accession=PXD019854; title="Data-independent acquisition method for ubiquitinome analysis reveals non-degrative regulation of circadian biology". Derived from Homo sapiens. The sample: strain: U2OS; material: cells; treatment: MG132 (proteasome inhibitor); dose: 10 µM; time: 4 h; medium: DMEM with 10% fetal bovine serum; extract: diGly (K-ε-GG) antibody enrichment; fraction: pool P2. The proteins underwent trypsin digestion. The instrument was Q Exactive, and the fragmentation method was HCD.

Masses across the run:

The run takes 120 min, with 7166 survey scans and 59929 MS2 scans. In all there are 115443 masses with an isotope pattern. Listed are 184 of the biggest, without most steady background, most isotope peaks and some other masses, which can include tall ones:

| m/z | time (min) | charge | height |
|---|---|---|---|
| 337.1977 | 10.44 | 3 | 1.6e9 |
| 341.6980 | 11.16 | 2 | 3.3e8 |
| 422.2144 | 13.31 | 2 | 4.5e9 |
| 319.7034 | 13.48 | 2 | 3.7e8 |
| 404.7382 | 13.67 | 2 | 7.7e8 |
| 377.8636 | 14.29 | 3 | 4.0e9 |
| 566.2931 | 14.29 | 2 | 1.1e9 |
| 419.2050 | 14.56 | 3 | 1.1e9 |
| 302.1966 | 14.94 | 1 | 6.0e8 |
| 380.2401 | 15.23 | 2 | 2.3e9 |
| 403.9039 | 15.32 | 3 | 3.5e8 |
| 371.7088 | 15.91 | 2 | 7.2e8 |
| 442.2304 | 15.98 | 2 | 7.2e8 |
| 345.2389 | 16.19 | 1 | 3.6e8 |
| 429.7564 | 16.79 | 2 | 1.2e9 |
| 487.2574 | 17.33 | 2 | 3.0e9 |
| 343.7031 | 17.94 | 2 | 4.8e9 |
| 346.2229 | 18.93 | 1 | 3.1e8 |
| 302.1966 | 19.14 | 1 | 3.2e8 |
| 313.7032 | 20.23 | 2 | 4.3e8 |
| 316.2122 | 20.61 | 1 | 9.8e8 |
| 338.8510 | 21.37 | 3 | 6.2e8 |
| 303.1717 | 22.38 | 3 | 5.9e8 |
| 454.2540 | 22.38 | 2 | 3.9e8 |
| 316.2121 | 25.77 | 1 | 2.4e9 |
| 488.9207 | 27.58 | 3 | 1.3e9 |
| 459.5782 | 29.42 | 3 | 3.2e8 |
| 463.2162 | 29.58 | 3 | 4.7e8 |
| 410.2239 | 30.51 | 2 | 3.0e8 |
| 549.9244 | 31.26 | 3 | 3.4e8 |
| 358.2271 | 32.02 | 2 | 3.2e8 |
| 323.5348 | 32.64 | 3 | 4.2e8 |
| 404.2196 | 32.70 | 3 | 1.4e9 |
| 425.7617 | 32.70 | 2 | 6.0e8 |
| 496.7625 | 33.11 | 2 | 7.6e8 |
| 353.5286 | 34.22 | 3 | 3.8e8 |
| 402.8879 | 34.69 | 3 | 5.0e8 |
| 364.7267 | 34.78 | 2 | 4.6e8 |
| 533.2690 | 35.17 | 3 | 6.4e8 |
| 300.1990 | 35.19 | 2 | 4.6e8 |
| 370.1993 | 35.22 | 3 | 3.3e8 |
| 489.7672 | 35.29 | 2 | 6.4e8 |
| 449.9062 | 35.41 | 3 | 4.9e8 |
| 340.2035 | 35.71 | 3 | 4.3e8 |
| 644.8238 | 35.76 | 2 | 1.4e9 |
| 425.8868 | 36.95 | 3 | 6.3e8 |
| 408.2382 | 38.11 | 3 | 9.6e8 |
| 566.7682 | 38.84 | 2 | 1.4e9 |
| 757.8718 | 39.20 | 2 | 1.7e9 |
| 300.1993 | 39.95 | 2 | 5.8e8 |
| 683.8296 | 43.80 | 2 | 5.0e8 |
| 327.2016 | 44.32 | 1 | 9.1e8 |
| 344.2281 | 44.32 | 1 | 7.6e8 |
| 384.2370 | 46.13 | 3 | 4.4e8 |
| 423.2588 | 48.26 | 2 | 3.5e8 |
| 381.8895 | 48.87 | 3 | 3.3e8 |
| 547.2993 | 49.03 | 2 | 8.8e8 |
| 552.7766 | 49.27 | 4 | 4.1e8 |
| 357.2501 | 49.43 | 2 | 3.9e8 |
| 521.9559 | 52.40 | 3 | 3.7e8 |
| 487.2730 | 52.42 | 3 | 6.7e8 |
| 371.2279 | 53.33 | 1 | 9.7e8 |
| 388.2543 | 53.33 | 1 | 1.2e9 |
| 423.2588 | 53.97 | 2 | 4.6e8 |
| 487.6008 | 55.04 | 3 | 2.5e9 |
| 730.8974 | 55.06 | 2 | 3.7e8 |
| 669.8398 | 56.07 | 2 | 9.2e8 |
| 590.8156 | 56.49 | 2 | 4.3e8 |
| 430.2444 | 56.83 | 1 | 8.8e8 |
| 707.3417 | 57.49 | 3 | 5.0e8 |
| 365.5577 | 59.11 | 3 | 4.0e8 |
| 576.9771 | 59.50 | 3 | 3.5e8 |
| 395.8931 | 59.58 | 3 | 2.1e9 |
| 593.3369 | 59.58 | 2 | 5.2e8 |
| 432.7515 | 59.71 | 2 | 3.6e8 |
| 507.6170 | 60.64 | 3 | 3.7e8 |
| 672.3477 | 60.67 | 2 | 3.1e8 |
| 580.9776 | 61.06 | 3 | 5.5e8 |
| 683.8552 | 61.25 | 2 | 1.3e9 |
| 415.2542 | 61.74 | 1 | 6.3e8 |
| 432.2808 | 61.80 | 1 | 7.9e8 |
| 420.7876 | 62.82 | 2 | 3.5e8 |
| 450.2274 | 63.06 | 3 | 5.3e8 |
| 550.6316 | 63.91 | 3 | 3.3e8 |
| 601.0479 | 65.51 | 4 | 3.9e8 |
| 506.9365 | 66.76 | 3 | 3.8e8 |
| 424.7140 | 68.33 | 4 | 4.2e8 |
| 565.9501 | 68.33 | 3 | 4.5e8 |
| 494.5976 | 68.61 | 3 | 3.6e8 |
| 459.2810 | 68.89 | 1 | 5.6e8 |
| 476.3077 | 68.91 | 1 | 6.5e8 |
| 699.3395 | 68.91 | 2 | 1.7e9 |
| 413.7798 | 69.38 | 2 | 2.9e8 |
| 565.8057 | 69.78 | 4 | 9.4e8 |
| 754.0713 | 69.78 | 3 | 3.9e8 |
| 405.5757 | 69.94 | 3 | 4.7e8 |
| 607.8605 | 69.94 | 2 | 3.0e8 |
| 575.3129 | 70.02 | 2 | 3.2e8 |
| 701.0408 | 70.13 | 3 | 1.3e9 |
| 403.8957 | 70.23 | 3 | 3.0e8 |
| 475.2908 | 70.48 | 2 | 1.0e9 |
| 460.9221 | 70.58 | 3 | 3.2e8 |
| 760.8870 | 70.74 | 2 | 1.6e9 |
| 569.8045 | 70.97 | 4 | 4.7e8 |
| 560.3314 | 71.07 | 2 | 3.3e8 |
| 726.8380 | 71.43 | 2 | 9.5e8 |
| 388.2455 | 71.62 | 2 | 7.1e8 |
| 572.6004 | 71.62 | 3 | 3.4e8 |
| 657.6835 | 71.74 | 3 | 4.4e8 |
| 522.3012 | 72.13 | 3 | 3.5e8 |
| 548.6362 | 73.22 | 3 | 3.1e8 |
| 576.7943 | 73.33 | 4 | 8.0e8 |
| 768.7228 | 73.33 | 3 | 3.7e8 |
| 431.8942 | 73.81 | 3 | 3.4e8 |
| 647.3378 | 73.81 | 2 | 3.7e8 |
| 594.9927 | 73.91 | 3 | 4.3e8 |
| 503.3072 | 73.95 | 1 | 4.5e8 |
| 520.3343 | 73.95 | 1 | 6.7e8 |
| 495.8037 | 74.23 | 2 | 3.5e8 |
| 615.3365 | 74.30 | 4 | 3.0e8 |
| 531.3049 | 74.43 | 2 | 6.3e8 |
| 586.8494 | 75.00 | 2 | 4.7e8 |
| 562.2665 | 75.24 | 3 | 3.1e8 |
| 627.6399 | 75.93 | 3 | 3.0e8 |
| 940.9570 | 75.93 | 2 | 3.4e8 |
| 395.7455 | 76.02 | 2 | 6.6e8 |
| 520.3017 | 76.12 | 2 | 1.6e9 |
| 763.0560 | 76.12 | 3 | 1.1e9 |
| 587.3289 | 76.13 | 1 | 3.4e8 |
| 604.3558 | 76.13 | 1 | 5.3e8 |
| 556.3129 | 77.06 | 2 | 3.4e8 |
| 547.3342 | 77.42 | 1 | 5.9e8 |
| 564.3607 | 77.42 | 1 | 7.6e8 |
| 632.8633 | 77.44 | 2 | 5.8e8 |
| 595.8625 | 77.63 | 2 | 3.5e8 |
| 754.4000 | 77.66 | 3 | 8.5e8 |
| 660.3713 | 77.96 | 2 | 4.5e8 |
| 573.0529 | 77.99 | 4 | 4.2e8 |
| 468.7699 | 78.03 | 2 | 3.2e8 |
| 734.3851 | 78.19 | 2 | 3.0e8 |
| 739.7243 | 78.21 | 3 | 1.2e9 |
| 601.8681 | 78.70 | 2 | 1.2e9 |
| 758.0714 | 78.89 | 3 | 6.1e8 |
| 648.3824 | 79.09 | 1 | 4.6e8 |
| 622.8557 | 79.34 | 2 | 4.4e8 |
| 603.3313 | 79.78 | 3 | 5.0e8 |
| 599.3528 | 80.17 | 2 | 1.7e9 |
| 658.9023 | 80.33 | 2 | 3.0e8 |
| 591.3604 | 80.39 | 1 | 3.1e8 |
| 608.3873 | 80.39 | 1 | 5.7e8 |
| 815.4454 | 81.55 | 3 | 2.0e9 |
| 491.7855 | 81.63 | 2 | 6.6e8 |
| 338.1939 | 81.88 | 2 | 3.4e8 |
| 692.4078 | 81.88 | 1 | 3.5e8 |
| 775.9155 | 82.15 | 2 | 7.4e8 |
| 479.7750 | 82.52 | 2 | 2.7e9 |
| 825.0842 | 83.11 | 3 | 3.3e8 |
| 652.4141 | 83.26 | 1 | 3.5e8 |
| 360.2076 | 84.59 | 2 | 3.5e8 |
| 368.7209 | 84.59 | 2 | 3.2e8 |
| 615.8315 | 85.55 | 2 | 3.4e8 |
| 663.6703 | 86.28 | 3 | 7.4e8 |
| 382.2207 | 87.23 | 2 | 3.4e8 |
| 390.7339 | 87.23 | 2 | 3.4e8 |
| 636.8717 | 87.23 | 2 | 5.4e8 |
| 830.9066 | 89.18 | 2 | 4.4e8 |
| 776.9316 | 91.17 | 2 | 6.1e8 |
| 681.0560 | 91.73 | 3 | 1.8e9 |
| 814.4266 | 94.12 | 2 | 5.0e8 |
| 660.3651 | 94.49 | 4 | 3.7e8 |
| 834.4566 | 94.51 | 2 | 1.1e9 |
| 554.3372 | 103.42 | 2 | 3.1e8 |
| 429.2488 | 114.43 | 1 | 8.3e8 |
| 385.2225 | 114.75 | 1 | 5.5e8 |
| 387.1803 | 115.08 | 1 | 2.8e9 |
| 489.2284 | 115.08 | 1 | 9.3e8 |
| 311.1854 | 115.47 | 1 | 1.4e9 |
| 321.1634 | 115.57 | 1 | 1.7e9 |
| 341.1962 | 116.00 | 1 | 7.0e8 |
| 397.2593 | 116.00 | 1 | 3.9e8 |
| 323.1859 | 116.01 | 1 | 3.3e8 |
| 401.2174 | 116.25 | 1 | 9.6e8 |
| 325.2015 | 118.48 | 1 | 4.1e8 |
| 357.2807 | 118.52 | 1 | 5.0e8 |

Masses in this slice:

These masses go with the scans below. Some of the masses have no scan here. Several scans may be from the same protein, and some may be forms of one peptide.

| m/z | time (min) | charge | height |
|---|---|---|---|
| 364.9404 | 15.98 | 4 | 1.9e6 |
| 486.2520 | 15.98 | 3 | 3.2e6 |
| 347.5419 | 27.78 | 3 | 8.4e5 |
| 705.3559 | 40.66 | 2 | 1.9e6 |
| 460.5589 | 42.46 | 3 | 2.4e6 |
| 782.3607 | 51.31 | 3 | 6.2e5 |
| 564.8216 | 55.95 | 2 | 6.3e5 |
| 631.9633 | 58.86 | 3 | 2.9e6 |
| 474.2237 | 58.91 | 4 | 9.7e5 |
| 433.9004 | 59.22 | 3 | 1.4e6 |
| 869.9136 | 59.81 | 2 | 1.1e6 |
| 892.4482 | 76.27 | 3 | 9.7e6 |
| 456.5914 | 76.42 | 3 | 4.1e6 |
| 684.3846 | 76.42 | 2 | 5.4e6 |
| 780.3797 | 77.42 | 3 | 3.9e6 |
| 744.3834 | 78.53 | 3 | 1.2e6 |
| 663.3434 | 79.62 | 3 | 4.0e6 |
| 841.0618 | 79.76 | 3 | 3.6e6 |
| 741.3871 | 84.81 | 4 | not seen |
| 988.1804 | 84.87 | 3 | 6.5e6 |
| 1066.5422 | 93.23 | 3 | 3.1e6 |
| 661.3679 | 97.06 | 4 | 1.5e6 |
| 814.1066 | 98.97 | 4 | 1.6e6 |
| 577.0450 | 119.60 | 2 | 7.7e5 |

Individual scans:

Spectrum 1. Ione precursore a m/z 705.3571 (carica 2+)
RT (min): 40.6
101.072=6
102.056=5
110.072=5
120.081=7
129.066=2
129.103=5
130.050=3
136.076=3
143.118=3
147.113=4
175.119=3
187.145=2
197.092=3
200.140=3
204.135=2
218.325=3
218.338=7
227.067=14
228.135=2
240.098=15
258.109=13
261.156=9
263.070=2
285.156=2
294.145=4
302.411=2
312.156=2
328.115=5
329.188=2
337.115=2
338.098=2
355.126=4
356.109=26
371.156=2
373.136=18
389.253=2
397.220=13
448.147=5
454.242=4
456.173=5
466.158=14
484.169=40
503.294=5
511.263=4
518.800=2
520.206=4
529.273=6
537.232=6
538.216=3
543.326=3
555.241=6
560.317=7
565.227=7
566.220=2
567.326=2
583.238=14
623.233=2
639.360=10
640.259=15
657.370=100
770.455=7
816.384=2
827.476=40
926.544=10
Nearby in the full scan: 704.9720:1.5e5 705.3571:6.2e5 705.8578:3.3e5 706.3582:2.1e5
Identified fragments: {"147.11": "y1 +K", "204.14": "y2 +G", "261.16": "y3 +G", "503.29": "y4 +K(gg)", "560.32": "y5 +G", "657.37": "y6 +P", "329.19": "y6++", "770.46": "y7 +L", "827.48": "y8 +G", "926.54": "y9 +V", "227.07": "b2 +(pyro)-QD", "356.11": "b3 +E", "484.17": "b4 +Q", "583.24": "b5 +V", "640.26": "b6 +G", "129.10": "y1-H2O", "338.10": "b3-H2O", "466.16": "b4-H2O", "565.23": "b5-H2O", "623.23": "b6-NH3", "328.12": "a3", "456.17": "a4", "555.24": "a5", "200.14": "int QV-CO", "228.14": "int QV", "240.10": "int EQ-H2O", "258.11": "int EQ", "285.16": "int QVG", "355.13": "int DEQ-H2O", "373.14": "int DEQ", "397.22": "int PGK(gg)", "454.24": "int PGK(gg)G", "511.26": "int PGK(gg)GG", "101.07": "Imm-Q", "102.06": "Imm-E"}
Rank 1: (pyro)-QDEQVGLPGK(gg)GGK, 0.99
From: DNA topoisomerase 2-alpha (TOP2A, P11388)

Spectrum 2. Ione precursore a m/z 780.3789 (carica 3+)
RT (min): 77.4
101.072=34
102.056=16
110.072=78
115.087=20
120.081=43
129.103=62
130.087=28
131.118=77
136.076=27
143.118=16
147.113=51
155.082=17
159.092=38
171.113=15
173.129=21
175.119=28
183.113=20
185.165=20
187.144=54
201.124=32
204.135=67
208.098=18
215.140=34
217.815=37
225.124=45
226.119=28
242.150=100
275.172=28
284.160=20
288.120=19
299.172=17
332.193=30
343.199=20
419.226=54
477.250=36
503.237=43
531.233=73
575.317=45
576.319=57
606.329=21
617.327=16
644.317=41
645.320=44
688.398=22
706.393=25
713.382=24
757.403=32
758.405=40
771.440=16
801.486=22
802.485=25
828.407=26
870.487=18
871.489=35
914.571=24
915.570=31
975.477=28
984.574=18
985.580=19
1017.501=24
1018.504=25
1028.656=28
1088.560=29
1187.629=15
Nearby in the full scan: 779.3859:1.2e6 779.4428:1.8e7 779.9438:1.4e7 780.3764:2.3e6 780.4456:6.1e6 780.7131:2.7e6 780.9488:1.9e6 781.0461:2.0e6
Identified fragments: {"147.11": "y1 +K", "477.25": "y4 +GC(cam)L", "576.32": "y5 +V", "713.38": "y6 +H", "828.41": "y7 +D", "975.48": "y8 +F", "1088.56": "y9 +L", "1187.63": "y10 +V", "242.15": "b2 +LQ", "343.20": "b3 +T", "129.10": "y1-H2O", "130.09": "y1-NH3", "225.12": "b2-NH3", "101.07": "Imm-Q", "110.07": "Imm-H", "120.08": "Imm-F"}
Rank 1: LQTSLTC(cam)NSM(ox)VLFDHVGC(cam)LK, 0.99
From: DNA topoisomerase 2-alpha (TOP2A, P11388)

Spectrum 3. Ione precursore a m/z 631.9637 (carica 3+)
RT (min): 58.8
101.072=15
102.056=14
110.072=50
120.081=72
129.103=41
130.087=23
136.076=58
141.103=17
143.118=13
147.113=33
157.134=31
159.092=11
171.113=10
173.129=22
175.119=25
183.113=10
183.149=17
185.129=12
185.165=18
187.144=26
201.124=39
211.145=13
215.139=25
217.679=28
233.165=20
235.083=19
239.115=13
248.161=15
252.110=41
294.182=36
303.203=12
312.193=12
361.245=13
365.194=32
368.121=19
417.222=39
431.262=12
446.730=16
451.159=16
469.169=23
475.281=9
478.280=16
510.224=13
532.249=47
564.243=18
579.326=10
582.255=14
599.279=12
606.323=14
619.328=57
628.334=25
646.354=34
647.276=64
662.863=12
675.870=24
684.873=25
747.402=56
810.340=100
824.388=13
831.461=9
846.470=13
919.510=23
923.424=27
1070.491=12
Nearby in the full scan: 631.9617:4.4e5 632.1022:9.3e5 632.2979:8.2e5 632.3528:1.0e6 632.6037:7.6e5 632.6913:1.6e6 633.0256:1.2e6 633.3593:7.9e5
Identified fragments: {"175.12": "y1 +R", "417.22": "y3 +NQ", "532.25": "y4 +D", "647.28": "y5 +D", "810.34": "y6 +Y", "923.42": "y7 +L", "1070.49": "y8 +F", "368.12": "b3 +DDH", "469.17": "b4 +T", "582.26": "b5 +L", "824.39": "b6 +K(gg)", "451.16": "b4-H2O", "564.24": "b5-H2O", "101.07": "Imm-Q", "110.07": "Imm-H", "120.08": "Imm-F", "136.08": "Imm-Y"}
Rank 1: DDHTLK(gg)FLYDDNQR, 0.99
From: DNA topoisomerase 2-alpha (TOP2A, P11388)
Apparently also in the isolation window: ALGTHVIHSTHTLPLTVTSQQGVK (4+), giving y1 147.11, b2 185.13, y3 303.20, y4 431.26, b6 579.33, y6 646.35, y7 747.40, y8 846.47

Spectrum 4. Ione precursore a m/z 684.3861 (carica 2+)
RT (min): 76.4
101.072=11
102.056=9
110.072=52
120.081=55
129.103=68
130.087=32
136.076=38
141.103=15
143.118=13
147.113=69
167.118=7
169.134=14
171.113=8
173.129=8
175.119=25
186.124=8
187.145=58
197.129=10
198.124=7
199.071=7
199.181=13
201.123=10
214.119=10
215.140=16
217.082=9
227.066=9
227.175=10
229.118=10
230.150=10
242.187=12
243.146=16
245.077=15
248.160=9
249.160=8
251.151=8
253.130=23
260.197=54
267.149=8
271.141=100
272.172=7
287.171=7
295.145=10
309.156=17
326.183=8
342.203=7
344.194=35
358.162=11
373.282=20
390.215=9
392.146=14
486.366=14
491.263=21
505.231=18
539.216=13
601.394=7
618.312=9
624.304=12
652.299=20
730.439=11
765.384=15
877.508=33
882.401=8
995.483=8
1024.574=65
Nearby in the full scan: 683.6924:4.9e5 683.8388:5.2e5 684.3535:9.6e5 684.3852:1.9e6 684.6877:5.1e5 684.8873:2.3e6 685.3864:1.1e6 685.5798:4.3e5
Identified fragments: {"147.11": "y1 +K", "260.20": "y2 +L", "373.28": "y3 +I", "486.37": "y4 +L", "601.39": "y5 +D", "730.44": "y6 +E", "877.51": "y7 +F", "1024.57": "y8 +F", "344.19": "b2 +TK(gg)", "491.26": "b3 +F", "882.40": "b6 +FED", "995.48": "b7 +L", "129.10": "y1-H2O", "130.09": "y1-NH3", "242.19": "y2-H2O", "326.18": "b2-H2O", "342.20": "int DLI", "358.16": "int EDL", "392.15": "int FED", "505.23": "int FEDL", "539.22": "int FFED", "102.06": "Imm-E", "120.08": "Imm-F"}
Rank 1: TK(gg)FFEDLILK, 0.99
From: ATPase family AAA domain-containing protein 2 (ATAD2, Q6PL18)

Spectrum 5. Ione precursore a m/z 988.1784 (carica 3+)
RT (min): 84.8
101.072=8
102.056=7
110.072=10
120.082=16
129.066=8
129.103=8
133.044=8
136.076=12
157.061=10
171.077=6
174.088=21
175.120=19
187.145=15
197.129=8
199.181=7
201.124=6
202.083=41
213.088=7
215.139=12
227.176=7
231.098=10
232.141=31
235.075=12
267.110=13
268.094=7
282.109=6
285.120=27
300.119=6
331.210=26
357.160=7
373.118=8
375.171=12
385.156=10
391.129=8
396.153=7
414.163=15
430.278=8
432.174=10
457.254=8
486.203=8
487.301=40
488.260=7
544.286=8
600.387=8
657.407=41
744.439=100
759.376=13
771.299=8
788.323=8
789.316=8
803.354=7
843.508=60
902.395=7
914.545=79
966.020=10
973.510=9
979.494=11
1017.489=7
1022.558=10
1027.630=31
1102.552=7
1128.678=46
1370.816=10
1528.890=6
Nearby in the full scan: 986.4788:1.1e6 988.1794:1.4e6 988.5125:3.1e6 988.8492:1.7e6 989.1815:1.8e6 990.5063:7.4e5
Identified fragments: {"175.12": "y1 +R", "232.14": "y2 +G", "331.21": "y3 +V", "430.28": "y4 +V", "487.30": "y5 +G", "600.39": "y6 +L", "657.41": "y7 +G", "744.44": "y8 +S", "843.51": "y9 +V", "914.55": "y10 +A", "1027.63": "y11 +L", "1128.68": "y12 +T", "1370.82": "y13 +K(gg)", "1528.89": "y15 +SA", "966.02": "y19++", "1022.56": "y20++ +L", "202.08": "b2 +NS", "432.17": "b4 +TE", "285.12": "b3-H2O", "414.16": "b4-H2O", "788.32": "b7-H2O", "789.32": "b7-NH3", "902.40": "b8-NH3", "174.09": "a2", "187.15": "int TL-CO", "197.13": "int TL-H2O", "199.18": "int LI-CO", "213.09": "int TE-H2O", "215.14": "int TL", "227.18": "int LI", "231.10": "int TE", "357.16": "int C(cam)TL-H2O", "373.12": "int TEC(cam)-H2O", "375.17": "int C(cam)TL", "391.13": "int TEC(cam)", "102.06": "Imm-E", "133.04": "Imm-C(cam)"}
Rank 1: NSTEC(cam)TLILTEGDSAK(gg)TLAVSGLGVVGR, 0.99
From: DNA topoisomerase 2-alpha (TOP2A, P11388)

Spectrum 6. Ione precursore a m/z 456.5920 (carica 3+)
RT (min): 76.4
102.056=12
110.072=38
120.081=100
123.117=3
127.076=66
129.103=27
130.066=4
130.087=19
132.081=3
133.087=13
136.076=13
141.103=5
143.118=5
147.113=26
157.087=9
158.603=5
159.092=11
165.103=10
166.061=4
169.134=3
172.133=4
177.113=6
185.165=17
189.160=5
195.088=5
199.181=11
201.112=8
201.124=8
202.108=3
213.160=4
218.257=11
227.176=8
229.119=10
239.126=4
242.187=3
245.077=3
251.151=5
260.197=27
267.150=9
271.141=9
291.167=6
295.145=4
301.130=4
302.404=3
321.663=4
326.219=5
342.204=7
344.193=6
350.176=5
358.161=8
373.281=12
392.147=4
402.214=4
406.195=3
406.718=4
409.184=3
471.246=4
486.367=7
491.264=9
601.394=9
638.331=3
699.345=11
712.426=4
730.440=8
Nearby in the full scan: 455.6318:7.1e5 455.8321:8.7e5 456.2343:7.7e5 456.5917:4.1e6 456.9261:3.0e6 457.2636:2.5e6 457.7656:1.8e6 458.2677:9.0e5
Same neutral mass as scan 4, at another charge and at about the same time. The peaks in common include scan 4's b2, b3, y1, y2, y3, y4, y5 and y6.
Identified fragments: {"147.11": "y1 +K", "260.20": "y2 +L", "373.28": "y3 +I", "486.37": "y4 +L", "601.39": "y5 +D", "730.44": "y6 +E", "344.19": "b2 +TK(gg)", "491.26": "b3 +F", "638.33": "b4 +F", "129.10": "y1-H2O", "130.09": "y1-NH3", "242.19": "y2-H2O", "712.43": "y6-H2O", "342.20": "int DLI", "358.16": "int EDL", "392.15": "int FED", "471.25": "int EDLI", "102.06": "Imm-E", "120.08": "Imm-F"}
Rank 1: TK(gg)FFEDLILK, 0.99
From: ATPase family AAA domain-containing protein 2 (ATAD2, Q6PL18)

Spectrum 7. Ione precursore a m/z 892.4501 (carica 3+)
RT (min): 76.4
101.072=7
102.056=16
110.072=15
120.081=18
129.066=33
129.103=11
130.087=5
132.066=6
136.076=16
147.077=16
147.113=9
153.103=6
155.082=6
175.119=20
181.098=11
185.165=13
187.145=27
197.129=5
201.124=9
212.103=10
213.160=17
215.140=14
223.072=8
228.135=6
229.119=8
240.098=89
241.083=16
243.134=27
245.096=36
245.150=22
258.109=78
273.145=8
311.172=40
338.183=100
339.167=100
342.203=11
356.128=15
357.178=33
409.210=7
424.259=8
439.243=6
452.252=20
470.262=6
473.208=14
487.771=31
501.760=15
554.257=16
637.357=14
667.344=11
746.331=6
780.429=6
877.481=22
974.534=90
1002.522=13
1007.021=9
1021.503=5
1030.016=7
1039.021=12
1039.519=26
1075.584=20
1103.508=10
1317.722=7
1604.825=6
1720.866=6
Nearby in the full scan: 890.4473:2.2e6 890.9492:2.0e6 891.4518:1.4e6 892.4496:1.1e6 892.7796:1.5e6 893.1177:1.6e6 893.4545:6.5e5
Identified fragments: {"175.12": "y1 +R", "338.18": "y2 +Y", "554.26": "y4 +TD", "667.34": "y5 +I", "780.43": "y6 +L", "877.48": "y7 +P", "439.24": "y7++", "974.53": "y8 +P", "487.77": "y8++", "1075.58": "y9 +T", "1317.72": "y10 +K(gg)", "1604.83": "y13 +GTE", "1039.02": "y17++", "258.11": "b2 +EQ", "357.18": "b3 +V", "470.26": "b4 +L", "1007.02": "y17-CH4SO++", "1030.02": "y17-H2O++", "240.10": "b2-H2O", "241.08": "b2-NH3", "339.17": "b3-H2O", "452.25": "b4-H2O", "102.06": "a1", "185.17": "int VL-CO", "187.15": "int IT-CO", "197.13": "int IT-H2O", "201.12": "int LN(deam)-CO", "213.16": "int VL", "215.14": "int IT", "228.14": "int QV", "229.12": "int LN(deam)", "243.13": "int LE", "245.10": "int PM(ox)", "342.20": "int VLE", "473.21": "int PM(ox)LN(deam)", "637.36": "int PPLITD", "101.07": "Imm-Q", "136.08": "Imm-Y", "1039.52": "y17++ iso1"}
Rank 1: EQVLEPM(ox)LN(deam)GTEK(gg)TPPLITDYR, 0.90
From: DNA topoisomerase 2-alpha (TOP2A, P11388)

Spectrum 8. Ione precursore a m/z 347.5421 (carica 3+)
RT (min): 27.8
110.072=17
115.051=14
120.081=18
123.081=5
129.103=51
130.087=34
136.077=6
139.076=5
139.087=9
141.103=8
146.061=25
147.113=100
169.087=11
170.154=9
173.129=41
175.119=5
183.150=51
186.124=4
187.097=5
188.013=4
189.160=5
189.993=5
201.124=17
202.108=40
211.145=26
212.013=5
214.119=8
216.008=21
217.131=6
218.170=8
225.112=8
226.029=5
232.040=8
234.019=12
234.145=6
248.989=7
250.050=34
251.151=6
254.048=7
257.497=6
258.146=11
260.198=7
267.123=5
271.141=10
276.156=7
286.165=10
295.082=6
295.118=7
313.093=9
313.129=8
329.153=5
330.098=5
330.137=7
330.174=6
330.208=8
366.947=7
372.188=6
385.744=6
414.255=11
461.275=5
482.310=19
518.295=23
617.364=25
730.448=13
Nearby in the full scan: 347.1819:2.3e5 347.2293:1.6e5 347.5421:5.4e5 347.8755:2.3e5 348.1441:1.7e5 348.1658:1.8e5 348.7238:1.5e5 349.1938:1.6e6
Identified fragments: -
Rank 1: unknown

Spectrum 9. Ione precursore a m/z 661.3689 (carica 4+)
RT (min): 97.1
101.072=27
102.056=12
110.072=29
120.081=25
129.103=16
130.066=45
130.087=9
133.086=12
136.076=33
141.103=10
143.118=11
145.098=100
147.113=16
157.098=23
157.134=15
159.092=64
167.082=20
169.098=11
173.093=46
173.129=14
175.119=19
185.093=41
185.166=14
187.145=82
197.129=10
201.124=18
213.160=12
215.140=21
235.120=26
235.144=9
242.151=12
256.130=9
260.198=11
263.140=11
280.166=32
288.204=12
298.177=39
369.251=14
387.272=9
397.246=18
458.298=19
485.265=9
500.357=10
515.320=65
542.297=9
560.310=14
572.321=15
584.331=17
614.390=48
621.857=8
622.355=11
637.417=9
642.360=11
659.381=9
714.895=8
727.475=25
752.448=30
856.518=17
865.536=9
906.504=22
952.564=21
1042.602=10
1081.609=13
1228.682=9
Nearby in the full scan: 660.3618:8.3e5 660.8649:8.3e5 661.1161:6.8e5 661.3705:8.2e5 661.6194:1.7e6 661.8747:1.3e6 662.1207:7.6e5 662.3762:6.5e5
Identified fragments: {"147.11": "y1 +K", "260.20": "y2 +L", "458.30": "y4 +PT", "515.32": "y5 +G", "614.39": "y6 +V", "727.48": "y7 +I", "856.52": "y8 +E", "1042.60": "y9 +W", "1228.68": "y10 +W", "572.32": "y14+++", "906.50": "y15++ +P", "173.09": "b2 +TA", "129.10": "y1-H2O", "130.09": "y1-NH3", "145.10": "a2", "242.15": "a3", "141.10": "int AP-CO", "157.10": "int VG", "167.08": "int PS-H2O", "169.10": "int AP", "173.13": "int SI-CO", "185.09": "int PS", "185.17": "int IV-CO", "187.15": "int TL-CO", "197.13": "int VP", "201.12": "int SI", "213.16": "int IV", "215.14": "int TL", "235.12": "int PH", "235.14": "int VY-CO", "256.13": "int APS", "263.14": "int VY", "280.17": "int PSI-H2O", "298.18": "int PSI", "397.25": "int PSIV", "485.27": "int PHIH", "560.31": "int PSIVY", "584.33": "int PHIHV", "659.38": "int PSIVYV", "102.06": "Imm-E", "110.07": "Imm-H", "136.08": "Imm-Y", "159.09": "Imm-W"}
Rank 1: TAPSIVYVPHIHVWWEIVGPTLK, 0.99
From: ATPase family AAA domain-containing protein 2 (ATAD2, Q6PL18)
Apparently also in the isolation window: AAVESLGFILFR (2+), giving y1 175.12, y6 752.45, y7 865.54, y8 952.56, y9 1081.61

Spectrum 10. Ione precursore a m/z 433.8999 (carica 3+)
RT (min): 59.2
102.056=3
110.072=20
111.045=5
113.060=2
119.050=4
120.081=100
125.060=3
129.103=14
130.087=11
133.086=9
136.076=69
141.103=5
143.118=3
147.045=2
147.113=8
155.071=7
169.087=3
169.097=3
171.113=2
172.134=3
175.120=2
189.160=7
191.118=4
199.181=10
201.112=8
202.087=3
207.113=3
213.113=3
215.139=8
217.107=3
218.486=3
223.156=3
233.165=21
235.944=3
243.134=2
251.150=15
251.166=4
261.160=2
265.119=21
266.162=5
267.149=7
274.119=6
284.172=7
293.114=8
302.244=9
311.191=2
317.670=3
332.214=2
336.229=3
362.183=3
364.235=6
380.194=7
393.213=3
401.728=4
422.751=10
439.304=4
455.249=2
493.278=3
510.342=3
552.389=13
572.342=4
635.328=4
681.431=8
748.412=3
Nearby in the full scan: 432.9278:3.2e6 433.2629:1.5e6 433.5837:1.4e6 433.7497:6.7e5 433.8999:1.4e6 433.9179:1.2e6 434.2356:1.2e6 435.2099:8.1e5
Identified fragments: {"147.11": "y1 +K", "284.17": "y2 +H", "635.33": "y5 +DHV", "748.41": "y6 +I", "261.16": "b2 +FL", "129.10": "y1-H2O", "130.09": "y1-NH3", "266.16": "y2-H2O", "267.15": "y2-NH3", "233.17": "a2", "110.07": "Imm-H", "120.08": "Imm-F"}
Rank 1: FLGSFIDHVHK, 0.99
From: Meckelin (TMEM67, Q5HYA8)

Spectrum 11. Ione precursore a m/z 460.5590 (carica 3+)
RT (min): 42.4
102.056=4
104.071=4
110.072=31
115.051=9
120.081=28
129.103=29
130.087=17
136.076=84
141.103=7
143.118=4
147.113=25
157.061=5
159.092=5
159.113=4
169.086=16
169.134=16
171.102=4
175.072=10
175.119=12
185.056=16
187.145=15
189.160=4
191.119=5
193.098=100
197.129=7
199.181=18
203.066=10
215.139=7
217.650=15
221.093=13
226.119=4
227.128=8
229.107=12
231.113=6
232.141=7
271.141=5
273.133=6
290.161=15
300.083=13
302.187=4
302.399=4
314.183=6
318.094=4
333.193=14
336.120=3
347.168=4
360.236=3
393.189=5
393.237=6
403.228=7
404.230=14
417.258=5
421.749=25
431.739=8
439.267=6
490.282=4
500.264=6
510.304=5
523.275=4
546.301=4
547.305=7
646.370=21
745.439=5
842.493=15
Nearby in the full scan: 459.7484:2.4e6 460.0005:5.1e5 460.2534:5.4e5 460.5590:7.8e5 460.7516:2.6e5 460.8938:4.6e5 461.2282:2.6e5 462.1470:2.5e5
Identified fragments: {"147.11": "y1 +K", "333.19": "y2 +W", "404.23": "y3 +A", "646.37": "y4 +K(gg)", "745.44": "y5 +V", "842.49": "y6 +P", "421.75": "y6++", "221.09": "b2 +GY", "336.12": "b3 +D", "129.10": "y1-H2O", "130.09": "y1-NH3", "193.10": "a2", "169.13": "int PV-CO", "175.07": "int DS-CO", "185.06": "int DS-H2O", "197.13": "int PV", "203.07": "int DS", "300.08": "int DSD-H2O", "314.18": "int K(gg)A", "318.09": "int DSD", "439.27": "int PVK(gg)", "500.26": "int K(gg)AW", "510.30": "int PVK(gg)A", "136.08": "Imm-Y", "159.09": "Imm-W"}
Rank 1: GYDSDPVK(gg)AWK, 0.99
From: DNA topoisomerase 2-alpha (TOP2A, P11388)

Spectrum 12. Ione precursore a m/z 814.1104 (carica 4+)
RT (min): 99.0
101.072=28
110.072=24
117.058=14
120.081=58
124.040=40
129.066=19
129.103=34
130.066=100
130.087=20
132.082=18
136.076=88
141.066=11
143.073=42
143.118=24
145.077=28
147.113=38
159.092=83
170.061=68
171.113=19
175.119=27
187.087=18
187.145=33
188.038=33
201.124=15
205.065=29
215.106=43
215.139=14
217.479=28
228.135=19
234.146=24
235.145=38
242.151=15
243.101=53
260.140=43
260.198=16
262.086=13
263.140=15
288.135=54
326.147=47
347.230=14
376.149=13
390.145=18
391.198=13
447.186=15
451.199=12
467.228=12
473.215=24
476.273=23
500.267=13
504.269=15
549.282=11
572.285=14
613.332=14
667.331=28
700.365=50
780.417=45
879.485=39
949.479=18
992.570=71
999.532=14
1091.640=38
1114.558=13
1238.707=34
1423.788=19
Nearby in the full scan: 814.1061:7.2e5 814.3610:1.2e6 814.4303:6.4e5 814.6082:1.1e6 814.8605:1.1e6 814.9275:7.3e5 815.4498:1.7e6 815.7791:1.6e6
Identified fragments: -
Rank 1: no reliable match
A peptide near this m/z would explain some peaks: GM(ox)GGAFVLVLYDEIK (2+), giving y1 147.11, b2 205.07, y2 260.20, b3 262.09, b5 390.15, y4 504.27, y5 667.33, y6 780.42, y7 879.49, y8 992.57, y9 1091.64, y10 1238.71, y13 1423.79

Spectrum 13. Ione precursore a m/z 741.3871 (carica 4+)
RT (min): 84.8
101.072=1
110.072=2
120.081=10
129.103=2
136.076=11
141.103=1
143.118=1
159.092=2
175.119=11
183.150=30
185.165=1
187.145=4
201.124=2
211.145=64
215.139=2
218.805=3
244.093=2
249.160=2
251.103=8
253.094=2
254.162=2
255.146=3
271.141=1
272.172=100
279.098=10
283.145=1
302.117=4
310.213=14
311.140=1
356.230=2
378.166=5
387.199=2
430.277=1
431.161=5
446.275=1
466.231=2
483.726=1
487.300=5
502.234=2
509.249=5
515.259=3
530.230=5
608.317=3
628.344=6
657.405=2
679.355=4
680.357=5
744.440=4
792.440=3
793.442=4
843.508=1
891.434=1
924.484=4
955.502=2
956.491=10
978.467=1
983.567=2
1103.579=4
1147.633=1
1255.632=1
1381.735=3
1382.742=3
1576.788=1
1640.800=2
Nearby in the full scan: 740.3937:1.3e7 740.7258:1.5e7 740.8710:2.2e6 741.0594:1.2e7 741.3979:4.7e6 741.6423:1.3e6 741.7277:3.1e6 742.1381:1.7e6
Same neutral mass as scan 5, in a different charge state and at about the same time. Recurring here: that scan's y1, y4, y5, y7, y8 and y9.
Identified fragments: {"175.12": "y1 +R", "430.28": "y4 +VVG", "487.30": "y5 +G", "657.41": "y7 +GL", "744.44": "y8 +S", "843.51": "y9 +V"}
Rank 1: NSTEC(cam)TLILTEGDSAK(gg)TLAVSGLGVVGR, 0.60
From: DNA topoisomerase 2-alpha (TOP2A, P11388), if the peptide is right
Apparently also in the isolation window: DYVFYLAVGNYR (2+), giving b2 279.10, b3 378.17, y4 509.25, y5 608.32, y6 679.36, y7 792.44, y8 955.50

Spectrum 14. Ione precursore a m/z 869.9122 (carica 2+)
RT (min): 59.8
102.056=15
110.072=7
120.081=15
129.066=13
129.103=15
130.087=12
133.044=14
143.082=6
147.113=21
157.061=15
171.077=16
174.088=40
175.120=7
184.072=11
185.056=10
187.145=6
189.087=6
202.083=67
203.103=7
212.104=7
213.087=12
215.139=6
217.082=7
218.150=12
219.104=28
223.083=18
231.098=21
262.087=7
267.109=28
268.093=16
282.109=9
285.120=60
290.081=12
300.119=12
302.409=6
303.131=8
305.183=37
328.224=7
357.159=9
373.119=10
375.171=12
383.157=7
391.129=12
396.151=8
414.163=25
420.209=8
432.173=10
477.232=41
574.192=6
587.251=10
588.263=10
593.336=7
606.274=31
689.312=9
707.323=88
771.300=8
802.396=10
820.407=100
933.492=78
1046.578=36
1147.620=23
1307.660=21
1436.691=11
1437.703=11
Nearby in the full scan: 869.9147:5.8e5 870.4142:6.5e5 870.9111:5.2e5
Compared with scan 5, the neutral mass is about 1223.70 Da lighter. Shared peaks include that scan's b2 and b4. Shifted by that mass: that scan's y13 to 147.11 (y1 here), y15 to 305.18 (y3 here).
Identified fragments: {"147.11": "y1 +K", "218.15": "y2 +A", "305.18": "y3 +S", "420.21": "y4 +D", "477.23": "y5 +G", "606.27": "y6 +E", "707.32": "y7 +T", "820.41": "y8 +L", "933.49": "y9 +I", "1046.58": "y10 +L", "1147.62": "y11 +T", "1307.66": "y12 +C(cam)", "1436.69": "y13 +E", "202.08": "b2 +NS", "303.13": "b3 +T", "432.17": "b4 +E", "129.10": "y1-H2O", "130.09": "y1-NH3", "588.26": "y6-H2O", "689.31": "y7-H2O", "802.40": "y8-H2O", "184.07": "b2-H2O", "185.06": "b2-NH3", "285.12": "b3-H2O", "414.16": "b4-H2O", "574.19": "b5-H2O", "174.09": "a2", "171.08": "int ST-H2O", "187.15": "int TL-CO", "189.09": "int ST", "203.10": "int TE-CO", "213.09": "int TE-H2O", "215.14": "int TL", "231.10": "int TE", "262.09": "int C(cam)T", "290.08": "int EC(cam)", "328.22": "int TLI", "357.16": "int C(cam)TL-H2O", "373.12": "int TEC(cam)-H2O", "375.17": "int C(cam)TL", "391.13": "int TEC(cam)", "102.06": "Imm-E", "133.04": "Imm-C(cam)", "1437.70": "y13 iso1"}
Rank 1: NSTEC(cam)TLILTEGDSAK, 0.99
From: DNA topoisomerase 2-alpha (TOP2A, P11388)

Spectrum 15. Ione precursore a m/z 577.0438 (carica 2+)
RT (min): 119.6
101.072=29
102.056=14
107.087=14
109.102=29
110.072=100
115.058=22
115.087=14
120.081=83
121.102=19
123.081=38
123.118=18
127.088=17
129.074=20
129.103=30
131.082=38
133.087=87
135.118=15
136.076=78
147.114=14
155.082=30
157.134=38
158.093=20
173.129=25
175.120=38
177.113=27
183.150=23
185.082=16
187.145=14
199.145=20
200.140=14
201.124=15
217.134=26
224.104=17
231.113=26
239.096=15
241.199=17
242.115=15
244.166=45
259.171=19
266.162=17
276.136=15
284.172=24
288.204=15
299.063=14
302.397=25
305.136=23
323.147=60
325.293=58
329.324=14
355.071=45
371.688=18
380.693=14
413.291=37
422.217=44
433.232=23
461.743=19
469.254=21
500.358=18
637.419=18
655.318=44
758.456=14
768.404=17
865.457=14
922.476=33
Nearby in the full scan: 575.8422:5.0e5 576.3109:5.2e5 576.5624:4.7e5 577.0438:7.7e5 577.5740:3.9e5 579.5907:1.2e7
Identified fragments: -
Rank 1: unknown

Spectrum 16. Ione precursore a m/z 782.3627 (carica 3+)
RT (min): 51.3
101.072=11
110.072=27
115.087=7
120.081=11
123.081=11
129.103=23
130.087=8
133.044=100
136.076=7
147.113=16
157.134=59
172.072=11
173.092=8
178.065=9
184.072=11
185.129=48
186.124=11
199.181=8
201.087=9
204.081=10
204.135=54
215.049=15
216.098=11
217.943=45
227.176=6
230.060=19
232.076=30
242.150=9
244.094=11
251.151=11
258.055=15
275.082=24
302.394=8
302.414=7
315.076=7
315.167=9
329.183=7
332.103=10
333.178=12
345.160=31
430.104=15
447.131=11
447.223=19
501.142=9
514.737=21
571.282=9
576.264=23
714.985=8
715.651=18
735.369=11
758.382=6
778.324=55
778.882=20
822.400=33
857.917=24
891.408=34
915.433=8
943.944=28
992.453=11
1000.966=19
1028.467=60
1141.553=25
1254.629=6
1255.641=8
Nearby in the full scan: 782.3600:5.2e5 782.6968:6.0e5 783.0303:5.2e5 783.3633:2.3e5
Identified fragments: {"147.11": "y1 +K", "204.14": "y2 +G", "333.18": "y3 +E", "447.22": "y4 +N", "576.26": "y5 +E", "778.32": "y7 +SD", "891.41": "y8 +I", "1028.47": "y9 +H", "514.74": "y9++", "1141.55": "y10 +I", "571.28": "y10++", "1254.63": "y11 +I", "735.37": "y13++ +SQ", "778.88": "y14++ +S", "822.40": "y15++ +S", "857.92": "y16++ +A", "915.43": "y17++ +D", "943.94": "y18++ +G", "1000.97": "y19++ +N", "185.13": "b2 +IA", "345.16": "b3 +C(cam)", "129.10": "y1-H2O", "130.09": "y1-NH3", "186.12": "y2-H2O", "315.17": "y3-H2O", "992.45": "y19-NH3++", "157.13": "a2", "172.07": "int NG", "199.18": "int II-CO", "204.08": "int AC(cam)-CO", "216.10": "int SQ", "227.18": "int II", "232.08": "int AC(cam)", "242.15": "int QI", "244.09": "int EN", "251.15": "int IH", "275.08": "int C(cam)N", "329.18": "int SQI", "332.10": "int C(cam)NG", "447.13": "int C(cam)NGD", "101.07": "Imm-Q", "110.07": "Imm-H", "133.04": "Imm-C(cam)", "1255.64": "y11 iso1"}
Rank 1: IAC(cam)NGDASSSQIIHISDENEGK, 0.99
From: ATPase family AAA domain-containing protein 2 (ATAD2, Q6PL18)

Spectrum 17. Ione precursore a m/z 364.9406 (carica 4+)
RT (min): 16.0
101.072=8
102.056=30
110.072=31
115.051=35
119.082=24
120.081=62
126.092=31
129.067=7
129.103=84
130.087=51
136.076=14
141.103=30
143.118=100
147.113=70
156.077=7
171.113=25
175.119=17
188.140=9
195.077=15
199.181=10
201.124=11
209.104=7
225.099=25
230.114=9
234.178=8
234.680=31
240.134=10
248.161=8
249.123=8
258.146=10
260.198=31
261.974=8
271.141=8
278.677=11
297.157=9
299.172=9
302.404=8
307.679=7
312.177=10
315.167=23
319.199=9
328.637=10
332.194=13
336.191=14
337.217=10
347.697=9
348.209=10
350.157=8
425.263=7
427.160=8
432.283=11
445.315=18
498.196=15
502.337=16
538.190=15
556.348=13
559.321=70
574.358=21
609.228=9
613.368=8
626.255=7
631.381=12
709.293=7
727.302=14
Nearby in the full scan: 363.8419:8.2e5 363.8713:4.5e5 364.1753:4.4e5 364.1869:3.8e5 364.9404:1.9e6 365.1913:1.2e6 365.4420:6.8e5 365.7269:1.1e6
Identified fragments: {"147.11": "y1 +K", "260.20": "y2 +L", "502.34": "y3 +K(gg)", "631.38": "y4 +E", "230.11": "b2 +TQ", "328.64": "b6++", "727.30": "b7 +A", "129.10": "y1-H2O", "130.09": "y1-NH3", "613.37": "y4-H2O", "307.68": "y4-NH3++", "709.29": "b7-H2O", "427.16": "int SHSD", "101.07": "Imm-Q", "102.06": "Imm-E", "110.07": "Imm-H"}
Rank 1: TQSHSDAVEK(gg)LK, 0.99
From: Stonin-2 (STON2, Q8WXE9)

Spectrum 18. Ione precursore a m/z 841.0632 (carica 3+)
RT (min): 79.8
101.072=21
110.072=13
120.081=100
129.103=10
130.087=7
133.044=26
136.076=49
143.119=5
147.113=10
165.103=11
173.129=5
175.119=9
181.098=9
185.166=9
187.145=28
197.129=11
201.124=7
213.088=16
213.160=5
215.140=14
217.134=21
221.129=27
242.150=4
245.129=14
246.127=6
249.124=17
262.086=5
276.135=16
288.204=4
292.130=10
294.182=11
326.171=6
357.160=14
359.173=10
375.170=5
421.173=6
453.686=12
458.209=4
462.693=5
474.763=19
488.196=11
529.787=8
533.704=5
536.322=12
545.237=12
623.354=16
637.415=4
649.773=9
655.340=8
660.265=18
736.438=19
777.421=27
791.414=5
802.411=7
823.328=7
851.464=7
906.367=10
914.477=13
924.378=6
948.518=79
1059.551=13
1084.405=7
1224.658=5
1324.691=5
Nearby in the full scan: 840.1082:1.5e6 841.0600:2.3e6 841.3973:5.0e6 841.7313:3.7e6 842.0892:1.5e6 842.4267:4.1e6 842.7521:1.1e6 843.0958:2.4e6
Identified fragments: {"147.11": "y1 +K", "294.18": "y2 +F", "536.32": "y3 +K(gg)", "623.35": "y4 +S", "736.44": "y5 +L", "851.46": "y6 +D", "948.52": "y7 +P", "474.76": "y7++", "1324.69": "y10 +TFQ", "245.13": "b2 +PF", "359.17": "b3 +N", "545.24": "b5 +GE", "660.27": "b6 +D", "823.33": "b7 +Y", "924.38": "b8 +T", "1084.41": "b9 +C(cam)", "129.10": "y1-H2O", "130.09": "y1-NH3", "1059.55": "y8-NH3", "529.79": "y8-H2O++", "906.37": "b8-H2O", "217.13": "a2", "173.13": "int LS-CO", "187.15": "int IT-CO", "197.13": "int IT-H2O", "201.12": "int LS", "213.09": "int PD", "215.14": "int IT", "221.13": "int TF-CO", "249.12": "int TF", "262.09": "int TC(cam)", "276.14": "int FQ", "326.17": "int PDL", "357.16": "int TC(cam)I-H2O", "375.17": "int TC(cam)I", "655.34": "int PDLSK(gg)", "802.41": "int PDLSK(gg)F", "101.07": "Imm-Q", "120.08": "Imm-F", "133.04": "Imm-C(cam)", "136.08": "Imm-Y"}
Rank 1: PFNGEDYTC(cam)ITFQPDLSK(gg)FK, 0.99
From: DNA topoisomerase 2-alpha (TOP2A, P11388)

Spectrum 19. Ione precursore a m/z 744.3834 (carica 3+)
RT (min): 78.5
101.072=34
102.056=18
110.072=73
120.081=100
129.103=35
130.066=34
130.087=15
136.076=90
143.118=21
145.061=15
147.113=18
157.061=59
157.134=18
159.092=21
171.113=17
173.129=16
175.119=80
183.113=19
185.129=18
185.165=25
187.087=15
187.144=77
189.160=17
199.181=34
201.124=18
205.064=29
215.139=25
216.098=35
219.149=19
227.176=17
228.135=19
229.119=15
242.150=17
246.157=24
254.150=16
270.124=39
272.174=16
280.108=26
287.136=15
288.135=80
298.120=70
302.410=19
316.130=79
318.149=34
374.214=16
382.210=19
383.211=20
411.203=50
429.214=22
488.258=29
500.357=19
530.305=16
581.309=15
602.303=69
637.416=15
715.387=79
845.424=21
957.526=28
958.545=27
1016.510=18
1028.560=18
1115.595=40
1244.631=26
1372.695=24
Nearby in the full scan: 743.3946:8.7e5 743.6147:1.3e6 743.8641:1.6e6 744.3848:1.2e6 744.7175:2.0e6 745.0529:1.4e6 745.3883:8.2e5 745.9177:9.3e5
Identified fragments: {"175.12": "y1 +R", "246.16": "y2 +A", "374.21": "y3 +Q", "488.26": "y4 +N", "602.30": "y5 +N", "715.39": "y6 +L", "957.53": "y7 +K(gg)", "1028.56": "y8 +A", "1115.60": "y9 +S", "1244.63": "y10 +E", "1372.70": "y12 +GA", "845.42": "y15++ +GM(ox)L", "316.13": "b2 +EW", "429.21": "b3 +L", "298.12": "b2-H2O", "411.20": "b3-H2O", "581.31": "b5-H2O", "102.06": "a1", "288.14": "a2", "242.15": "int LGA", "318.15": "int LGM(ox)", "101.07": "Imm-Q", "159.09": "Imm-W"}
Rank 1: EWLLGM(ox)LGAESAK(gg)LNNQAR, 0.99
From: DNA topoisomerase 2-alpha (TOP2A, P11388)

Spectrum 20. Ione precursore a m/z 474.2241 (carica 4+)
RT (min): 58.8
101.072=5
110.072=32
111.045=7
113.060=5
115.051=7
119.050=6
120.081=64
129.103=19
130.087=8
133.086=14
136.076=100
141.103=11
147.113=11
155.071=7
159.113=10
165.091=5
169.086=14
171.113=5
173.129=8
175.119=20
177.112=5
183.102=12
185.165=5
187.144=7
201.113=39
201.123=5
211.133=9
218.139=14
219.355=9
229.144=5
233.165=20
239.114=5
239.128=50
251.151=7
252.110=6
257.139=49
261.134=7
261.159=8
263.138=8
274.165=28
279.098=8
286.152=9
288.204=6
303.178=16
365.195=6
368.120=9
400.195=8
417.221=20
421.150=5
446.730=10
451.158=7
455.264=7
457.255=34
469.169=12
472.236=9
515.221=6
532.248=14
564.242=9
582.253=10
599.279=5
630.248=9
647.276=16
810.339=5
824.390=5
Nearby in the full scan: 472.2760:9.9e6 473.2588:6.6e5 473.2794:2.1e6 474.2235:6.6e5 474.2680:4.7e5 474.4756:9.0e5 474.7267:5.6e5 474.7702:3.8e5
Same neutral mass as scan 3, in a different charge state and at about the same time. The peaks in common include that scan's b4, b5, b6, y1, y3, y4, y5 and y6.
Identified fragments: {"175.12": "y1 +R", "303.18": "y2 +Q", "417.22": "y3 +N", "532.25": "y4 +D", "647.28": "y5 +D", "810.34": "y6 +Y", "368.12": "b3 +DDH", "469.17": "b4 +T", "582.25": "b5 +L", "824.39": "b6 +K(gg)", "286.15": "y2-NH3", "400.20": "y3-NH3", "515.22": "y4-NH3", "630.25": "y5-NH3", "451.16": "b4-H2O", "564.24": "b5-H2O", "233.17": "int FL-CO", "239.11": "int HT", "261.16": "int FL", "279.10": "int YD", "101.07": "Imm-Q", "110.07": "Imm-H", "120.08": "Imm-F", "136.08": "Imm-Y"}
Rank 1: DDHTLK(gg)FLYDDNQR, 0.99
From: DNA topoisomerase 2-alpha (TOP2A, P11388)

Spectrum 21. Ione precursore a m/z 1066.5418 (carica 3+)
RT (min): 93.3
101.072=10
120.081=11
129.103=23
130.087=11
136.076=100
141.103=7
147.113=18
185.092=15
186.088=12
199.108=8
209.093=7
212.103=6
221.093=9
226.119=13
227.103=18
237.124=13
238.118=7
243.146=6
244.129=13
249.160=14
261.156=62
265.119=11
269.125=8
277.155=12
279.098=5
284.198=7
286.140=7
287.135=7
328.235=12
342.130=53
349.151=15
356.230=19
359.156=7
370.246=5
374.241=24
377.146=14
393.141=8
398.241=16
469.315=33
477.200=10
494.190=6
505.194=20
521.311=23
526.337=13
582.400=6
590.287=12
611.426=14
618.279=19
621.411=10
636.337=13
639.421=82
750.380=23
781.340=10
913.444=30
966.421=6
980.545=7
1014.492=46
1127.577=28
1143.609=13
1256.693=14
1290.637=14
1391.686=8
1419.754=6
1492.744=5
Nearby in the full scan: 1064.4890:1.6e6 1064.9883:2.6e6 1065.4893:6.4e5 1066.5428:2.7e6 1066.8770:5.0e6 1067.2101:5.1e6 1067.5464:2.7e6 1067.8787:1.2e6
Identified fragments: {"147.11": "y1 +K", "261.16": "y2 +N", "374.24": "y3 +I", "521.31": "y4 +F", "636.34": "y5 +D", "750.38": "y6 +N", "913.44": "y7 +Y", "1014.49": "y8 +T", "1127.58": "y9 +L", "1290.64": "y10 +Y", "1391.69": "y11 +T", "1492.74": "y12 +T", "356.23": "b2 +K(gg)L", "469.32": "b3 +L", "526.34": "b4 +G", "639.42": "b5 +L", "980.55": "b8 +PED", "1143.61": "b9 +Y", "1256.69": "b10 +L", "1419.75": "b11 +Y", "129.10": "y1-H2O", "130.09": "y1-NH3", "243.15": "y2-H2O", "244.13": "y2-NH3", "621.41": "b5-H2O", "328.24": "a2", "611.43": "a5", "186.09": "int GQ", "199.11": "int PE-CO", "209.09": "int PE-H2O", "221.09": "int YG", "227.10": "int PE", "237.12": "int TY-CO", "249.16": "int YL-CO", "265.12": "int TY", "269.13": "int GQT-H2O", "277.16": "int YL", "279.10": "int DY", "284.20": "int LLG", "287.14": "int GQT", "342.13": "int PED", "349.15": "int YGQ", "377.15": "int NDF", "393.14": "int YND", "494.19": "int TYND", "505.19": "int PEDY", "618.28": "int PEDYL", "781.34": "int PEDYLY", "101.07": "Imm-Q", "120.08": "Imm-F", "136.08": "Imm-Y"}
Rank 1: K(gg)LLGLPEDYLYGQTTTYLTYNDFINK, 0.99
From: DNA topoisomerase 2-alpha (TOP2A, P11388)

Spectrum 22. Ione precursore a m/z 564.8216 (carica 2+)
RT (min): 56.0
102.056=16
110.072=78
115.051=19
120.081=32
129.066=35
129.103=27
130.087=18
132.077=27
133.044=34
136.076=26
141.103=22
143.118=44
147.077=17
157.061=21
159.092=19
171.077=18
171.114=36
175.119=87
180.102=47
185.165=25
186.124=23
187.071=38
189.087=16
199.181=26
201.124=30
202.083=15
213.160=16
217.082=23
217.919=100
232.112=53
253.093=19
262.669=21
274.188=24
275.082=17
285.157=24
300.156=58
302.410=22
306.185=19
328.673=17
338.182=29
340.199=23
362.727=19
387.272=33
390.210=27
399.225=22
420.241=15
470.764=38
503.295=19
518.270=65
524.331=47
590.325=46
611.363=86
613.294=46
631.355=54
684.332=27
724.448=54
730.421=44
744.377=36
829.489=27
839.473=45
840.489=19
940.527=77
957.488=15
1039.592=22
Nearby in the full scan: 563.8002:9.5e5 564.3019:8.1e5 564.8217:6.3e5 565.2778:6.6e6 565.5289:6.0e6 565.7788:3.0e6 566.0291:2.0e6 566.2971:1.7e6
Identified fragments: {"175.12": "y1 +R", "390.21": "y3 +TN", "518.27": "y5 +GA", "631.36": "y6 +I", "730.42": "y7 +V", "829.49": "y8 +V", "187.07": "b2 +GE", "300.16": "b3 +I", "399.23": "b4 +V", "840.49": "b9", "102.06": "Imm-E"}
Rank 1: GEIVVIGATNR, 0.99
From: ATPase family AAA domain-containing protein 2 (ATAD2, Q6PL18) (or a close relative)

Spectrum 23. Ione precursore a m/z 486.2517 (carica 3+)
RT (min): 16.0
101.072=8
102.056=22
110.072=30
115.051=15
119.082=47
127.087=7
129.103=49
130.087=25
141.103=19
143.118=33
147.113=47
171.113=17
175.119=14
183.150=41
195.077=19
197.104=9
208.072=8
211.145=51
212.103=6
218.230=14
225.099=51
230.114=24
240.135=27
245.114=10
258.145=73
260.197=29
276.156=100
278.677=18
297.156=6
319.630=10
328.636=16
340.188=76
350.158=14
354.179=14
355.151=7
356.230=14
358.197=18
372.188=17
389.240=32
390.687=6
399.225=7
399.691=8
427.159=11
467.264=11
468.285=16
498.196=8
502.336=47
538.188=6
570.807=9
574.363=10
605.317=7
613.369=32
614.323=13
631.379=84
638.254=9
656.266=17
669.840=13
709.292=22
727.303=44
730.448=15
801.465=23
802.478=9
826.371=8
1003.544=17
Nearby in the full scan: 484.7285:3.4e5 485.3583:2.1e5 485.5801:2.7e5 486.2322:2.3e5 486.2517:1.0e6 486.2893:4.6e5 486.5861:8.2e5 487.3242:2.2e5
The same neutral mass as scan 17, at another charge and at about the same time. The peaks in common include that scan's b2, b6++, b7, y1, y2, y3 and y4.
Identified fragments: {"147.11": "y1 +K", "260.20": "y2 +L", "502.34": "y3 +K(gg)", "631.38": "y4 +E", "730.45": "y5 +V", "1003.54": "y8 +SDA", "570.81": "y9++ +H", "614.32": "y10++ +S", "230.11": "b2 +TQ", "656.27": "b6", "328.64": "b6++", "727.30": "b7 +A", "826.37": "b8 +V", "129.10": "y1-H2O", "130.09": "y1-NH3", "613.37": "y4-H2O", "605.32": "y10-H2O++", "669.84": "y11-NH3++", "212.10": "b2-H2O", "638.25": "b6-H2O", "319.63": "b6-H2O++", "709.29": "b7-H2O", "355.15": "b7-H2O++", "427.16": "int SHSD", "101.07": "Imm-Q", "102.06": "Imm-E", "110.07": "Imm-H"}
Rank 1: TQSHSDAVEK(gg)LK, 0.99
From: Stonin-2 (STON2, Q8WXE9)

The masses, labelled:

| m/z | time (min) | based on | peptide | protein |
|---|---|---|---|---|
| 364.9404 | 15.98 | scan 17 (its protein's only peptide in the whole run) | TQSHSDAVEK(gg)LK | STON2 (rests on one peptide) |
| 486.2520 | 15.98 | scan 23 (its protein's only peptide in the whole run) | TQSHSDAVEK(gg)LK | STON2 (rests on one peptide) |
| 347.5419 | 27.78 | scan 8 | unlabelled | - |
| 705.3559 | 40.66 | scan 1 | (pyro)-QDEQVGLPGK(gg)GGK | TOP2A |
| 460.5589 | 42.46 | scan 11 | GYDSDPVK(gg)AWK | TOP2A |
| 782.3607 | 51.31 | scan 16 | IAC(cam)NGDASSSQIIHISDENEGK | ATAD2 |
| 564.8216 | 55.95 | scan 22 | GEIVVIGATNR | ATAD2 (or a close relative) |
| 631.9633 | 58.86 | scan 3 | DDHTLK(gg)FLYDDNQR | TOP2A |
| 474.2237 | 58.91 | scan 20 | DDHTLK(gg)FLYDDNQR | TOP2A |
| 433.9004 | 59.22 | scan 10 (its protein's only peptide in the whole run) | FLGSFIDHVHK | TMEM67 (rests on one peptide) |
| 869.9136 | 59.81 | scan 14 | NSTEC(cam)TLILTEGDSAK | TOP2A |
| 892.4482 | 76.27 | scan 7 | EQVLEPM(ox)LN(deam)GTEK(gg)TPPLITDYR | TOP2A |
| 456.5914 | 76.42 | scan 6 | TK(gg)FFEDLILK | ATAD2 |
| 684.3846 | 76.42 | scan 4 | TK(gg)FFEDLILK | ATAD2 |
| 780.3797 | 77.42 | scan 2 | LQTSLTC(cam)NSM(ox)VLFDHVGC(cam)LK | TOP2A |
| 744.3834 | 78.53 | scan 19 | EWLLGM(ox)LGAESAK(gg)LNNQAR | TOP2A |
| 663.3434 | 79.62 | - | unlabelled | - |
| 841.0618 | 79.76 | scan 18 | PFNGEDYTC(cam)ITFQPDLSK(gg)FK | TOP2A |
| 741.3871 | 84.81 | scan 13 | NSTEC(cam)TLILTEGDSAK(gg)TLAVSGLGVVGR (uncertain) | TOP2A, if the peptide is right |
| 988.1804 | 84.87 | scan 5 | NSTEC(cam)TLILTEGDSAK(gg)TLAVSGLGVVGR | TOP2A |
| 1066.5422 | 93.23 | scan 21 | K(gg)LLGLPEDYLYGQTTTYLTYNDFINK | TOP2A |
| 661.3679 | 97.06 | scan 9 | TAPSIVYVPHIHVWWEIVGPTLK | ATAD2 |
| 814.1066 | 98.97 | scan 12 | unlabelled | - |
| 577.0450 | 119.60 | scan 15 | unlabelled | - |

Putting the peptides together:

- Scans 1, 2, 3, 5, 7, 11, 14, 18, 19, 20 and 21: 10 peptides of DNA topoisomerase 2-alpha (TOP2A, P11388). These scans cover residues 208-227, 451-478, 676-701, 822-835, 937-958, 991-1010, 1035-1053, 1081-1091 and 1187-1199 of its 1531 residues. Scan 13 may belong here too.
- Scans 4, 6, 9, 16 and 22: 4 peptides of ATPase family AAA domain-containing protein 2 (ATAD2, Q6PL18). These scans cover residues 566-576, 852-874, 930-939 and 1268-1289 of its 1390 residues. 1 of the peptides could also come from a close relative.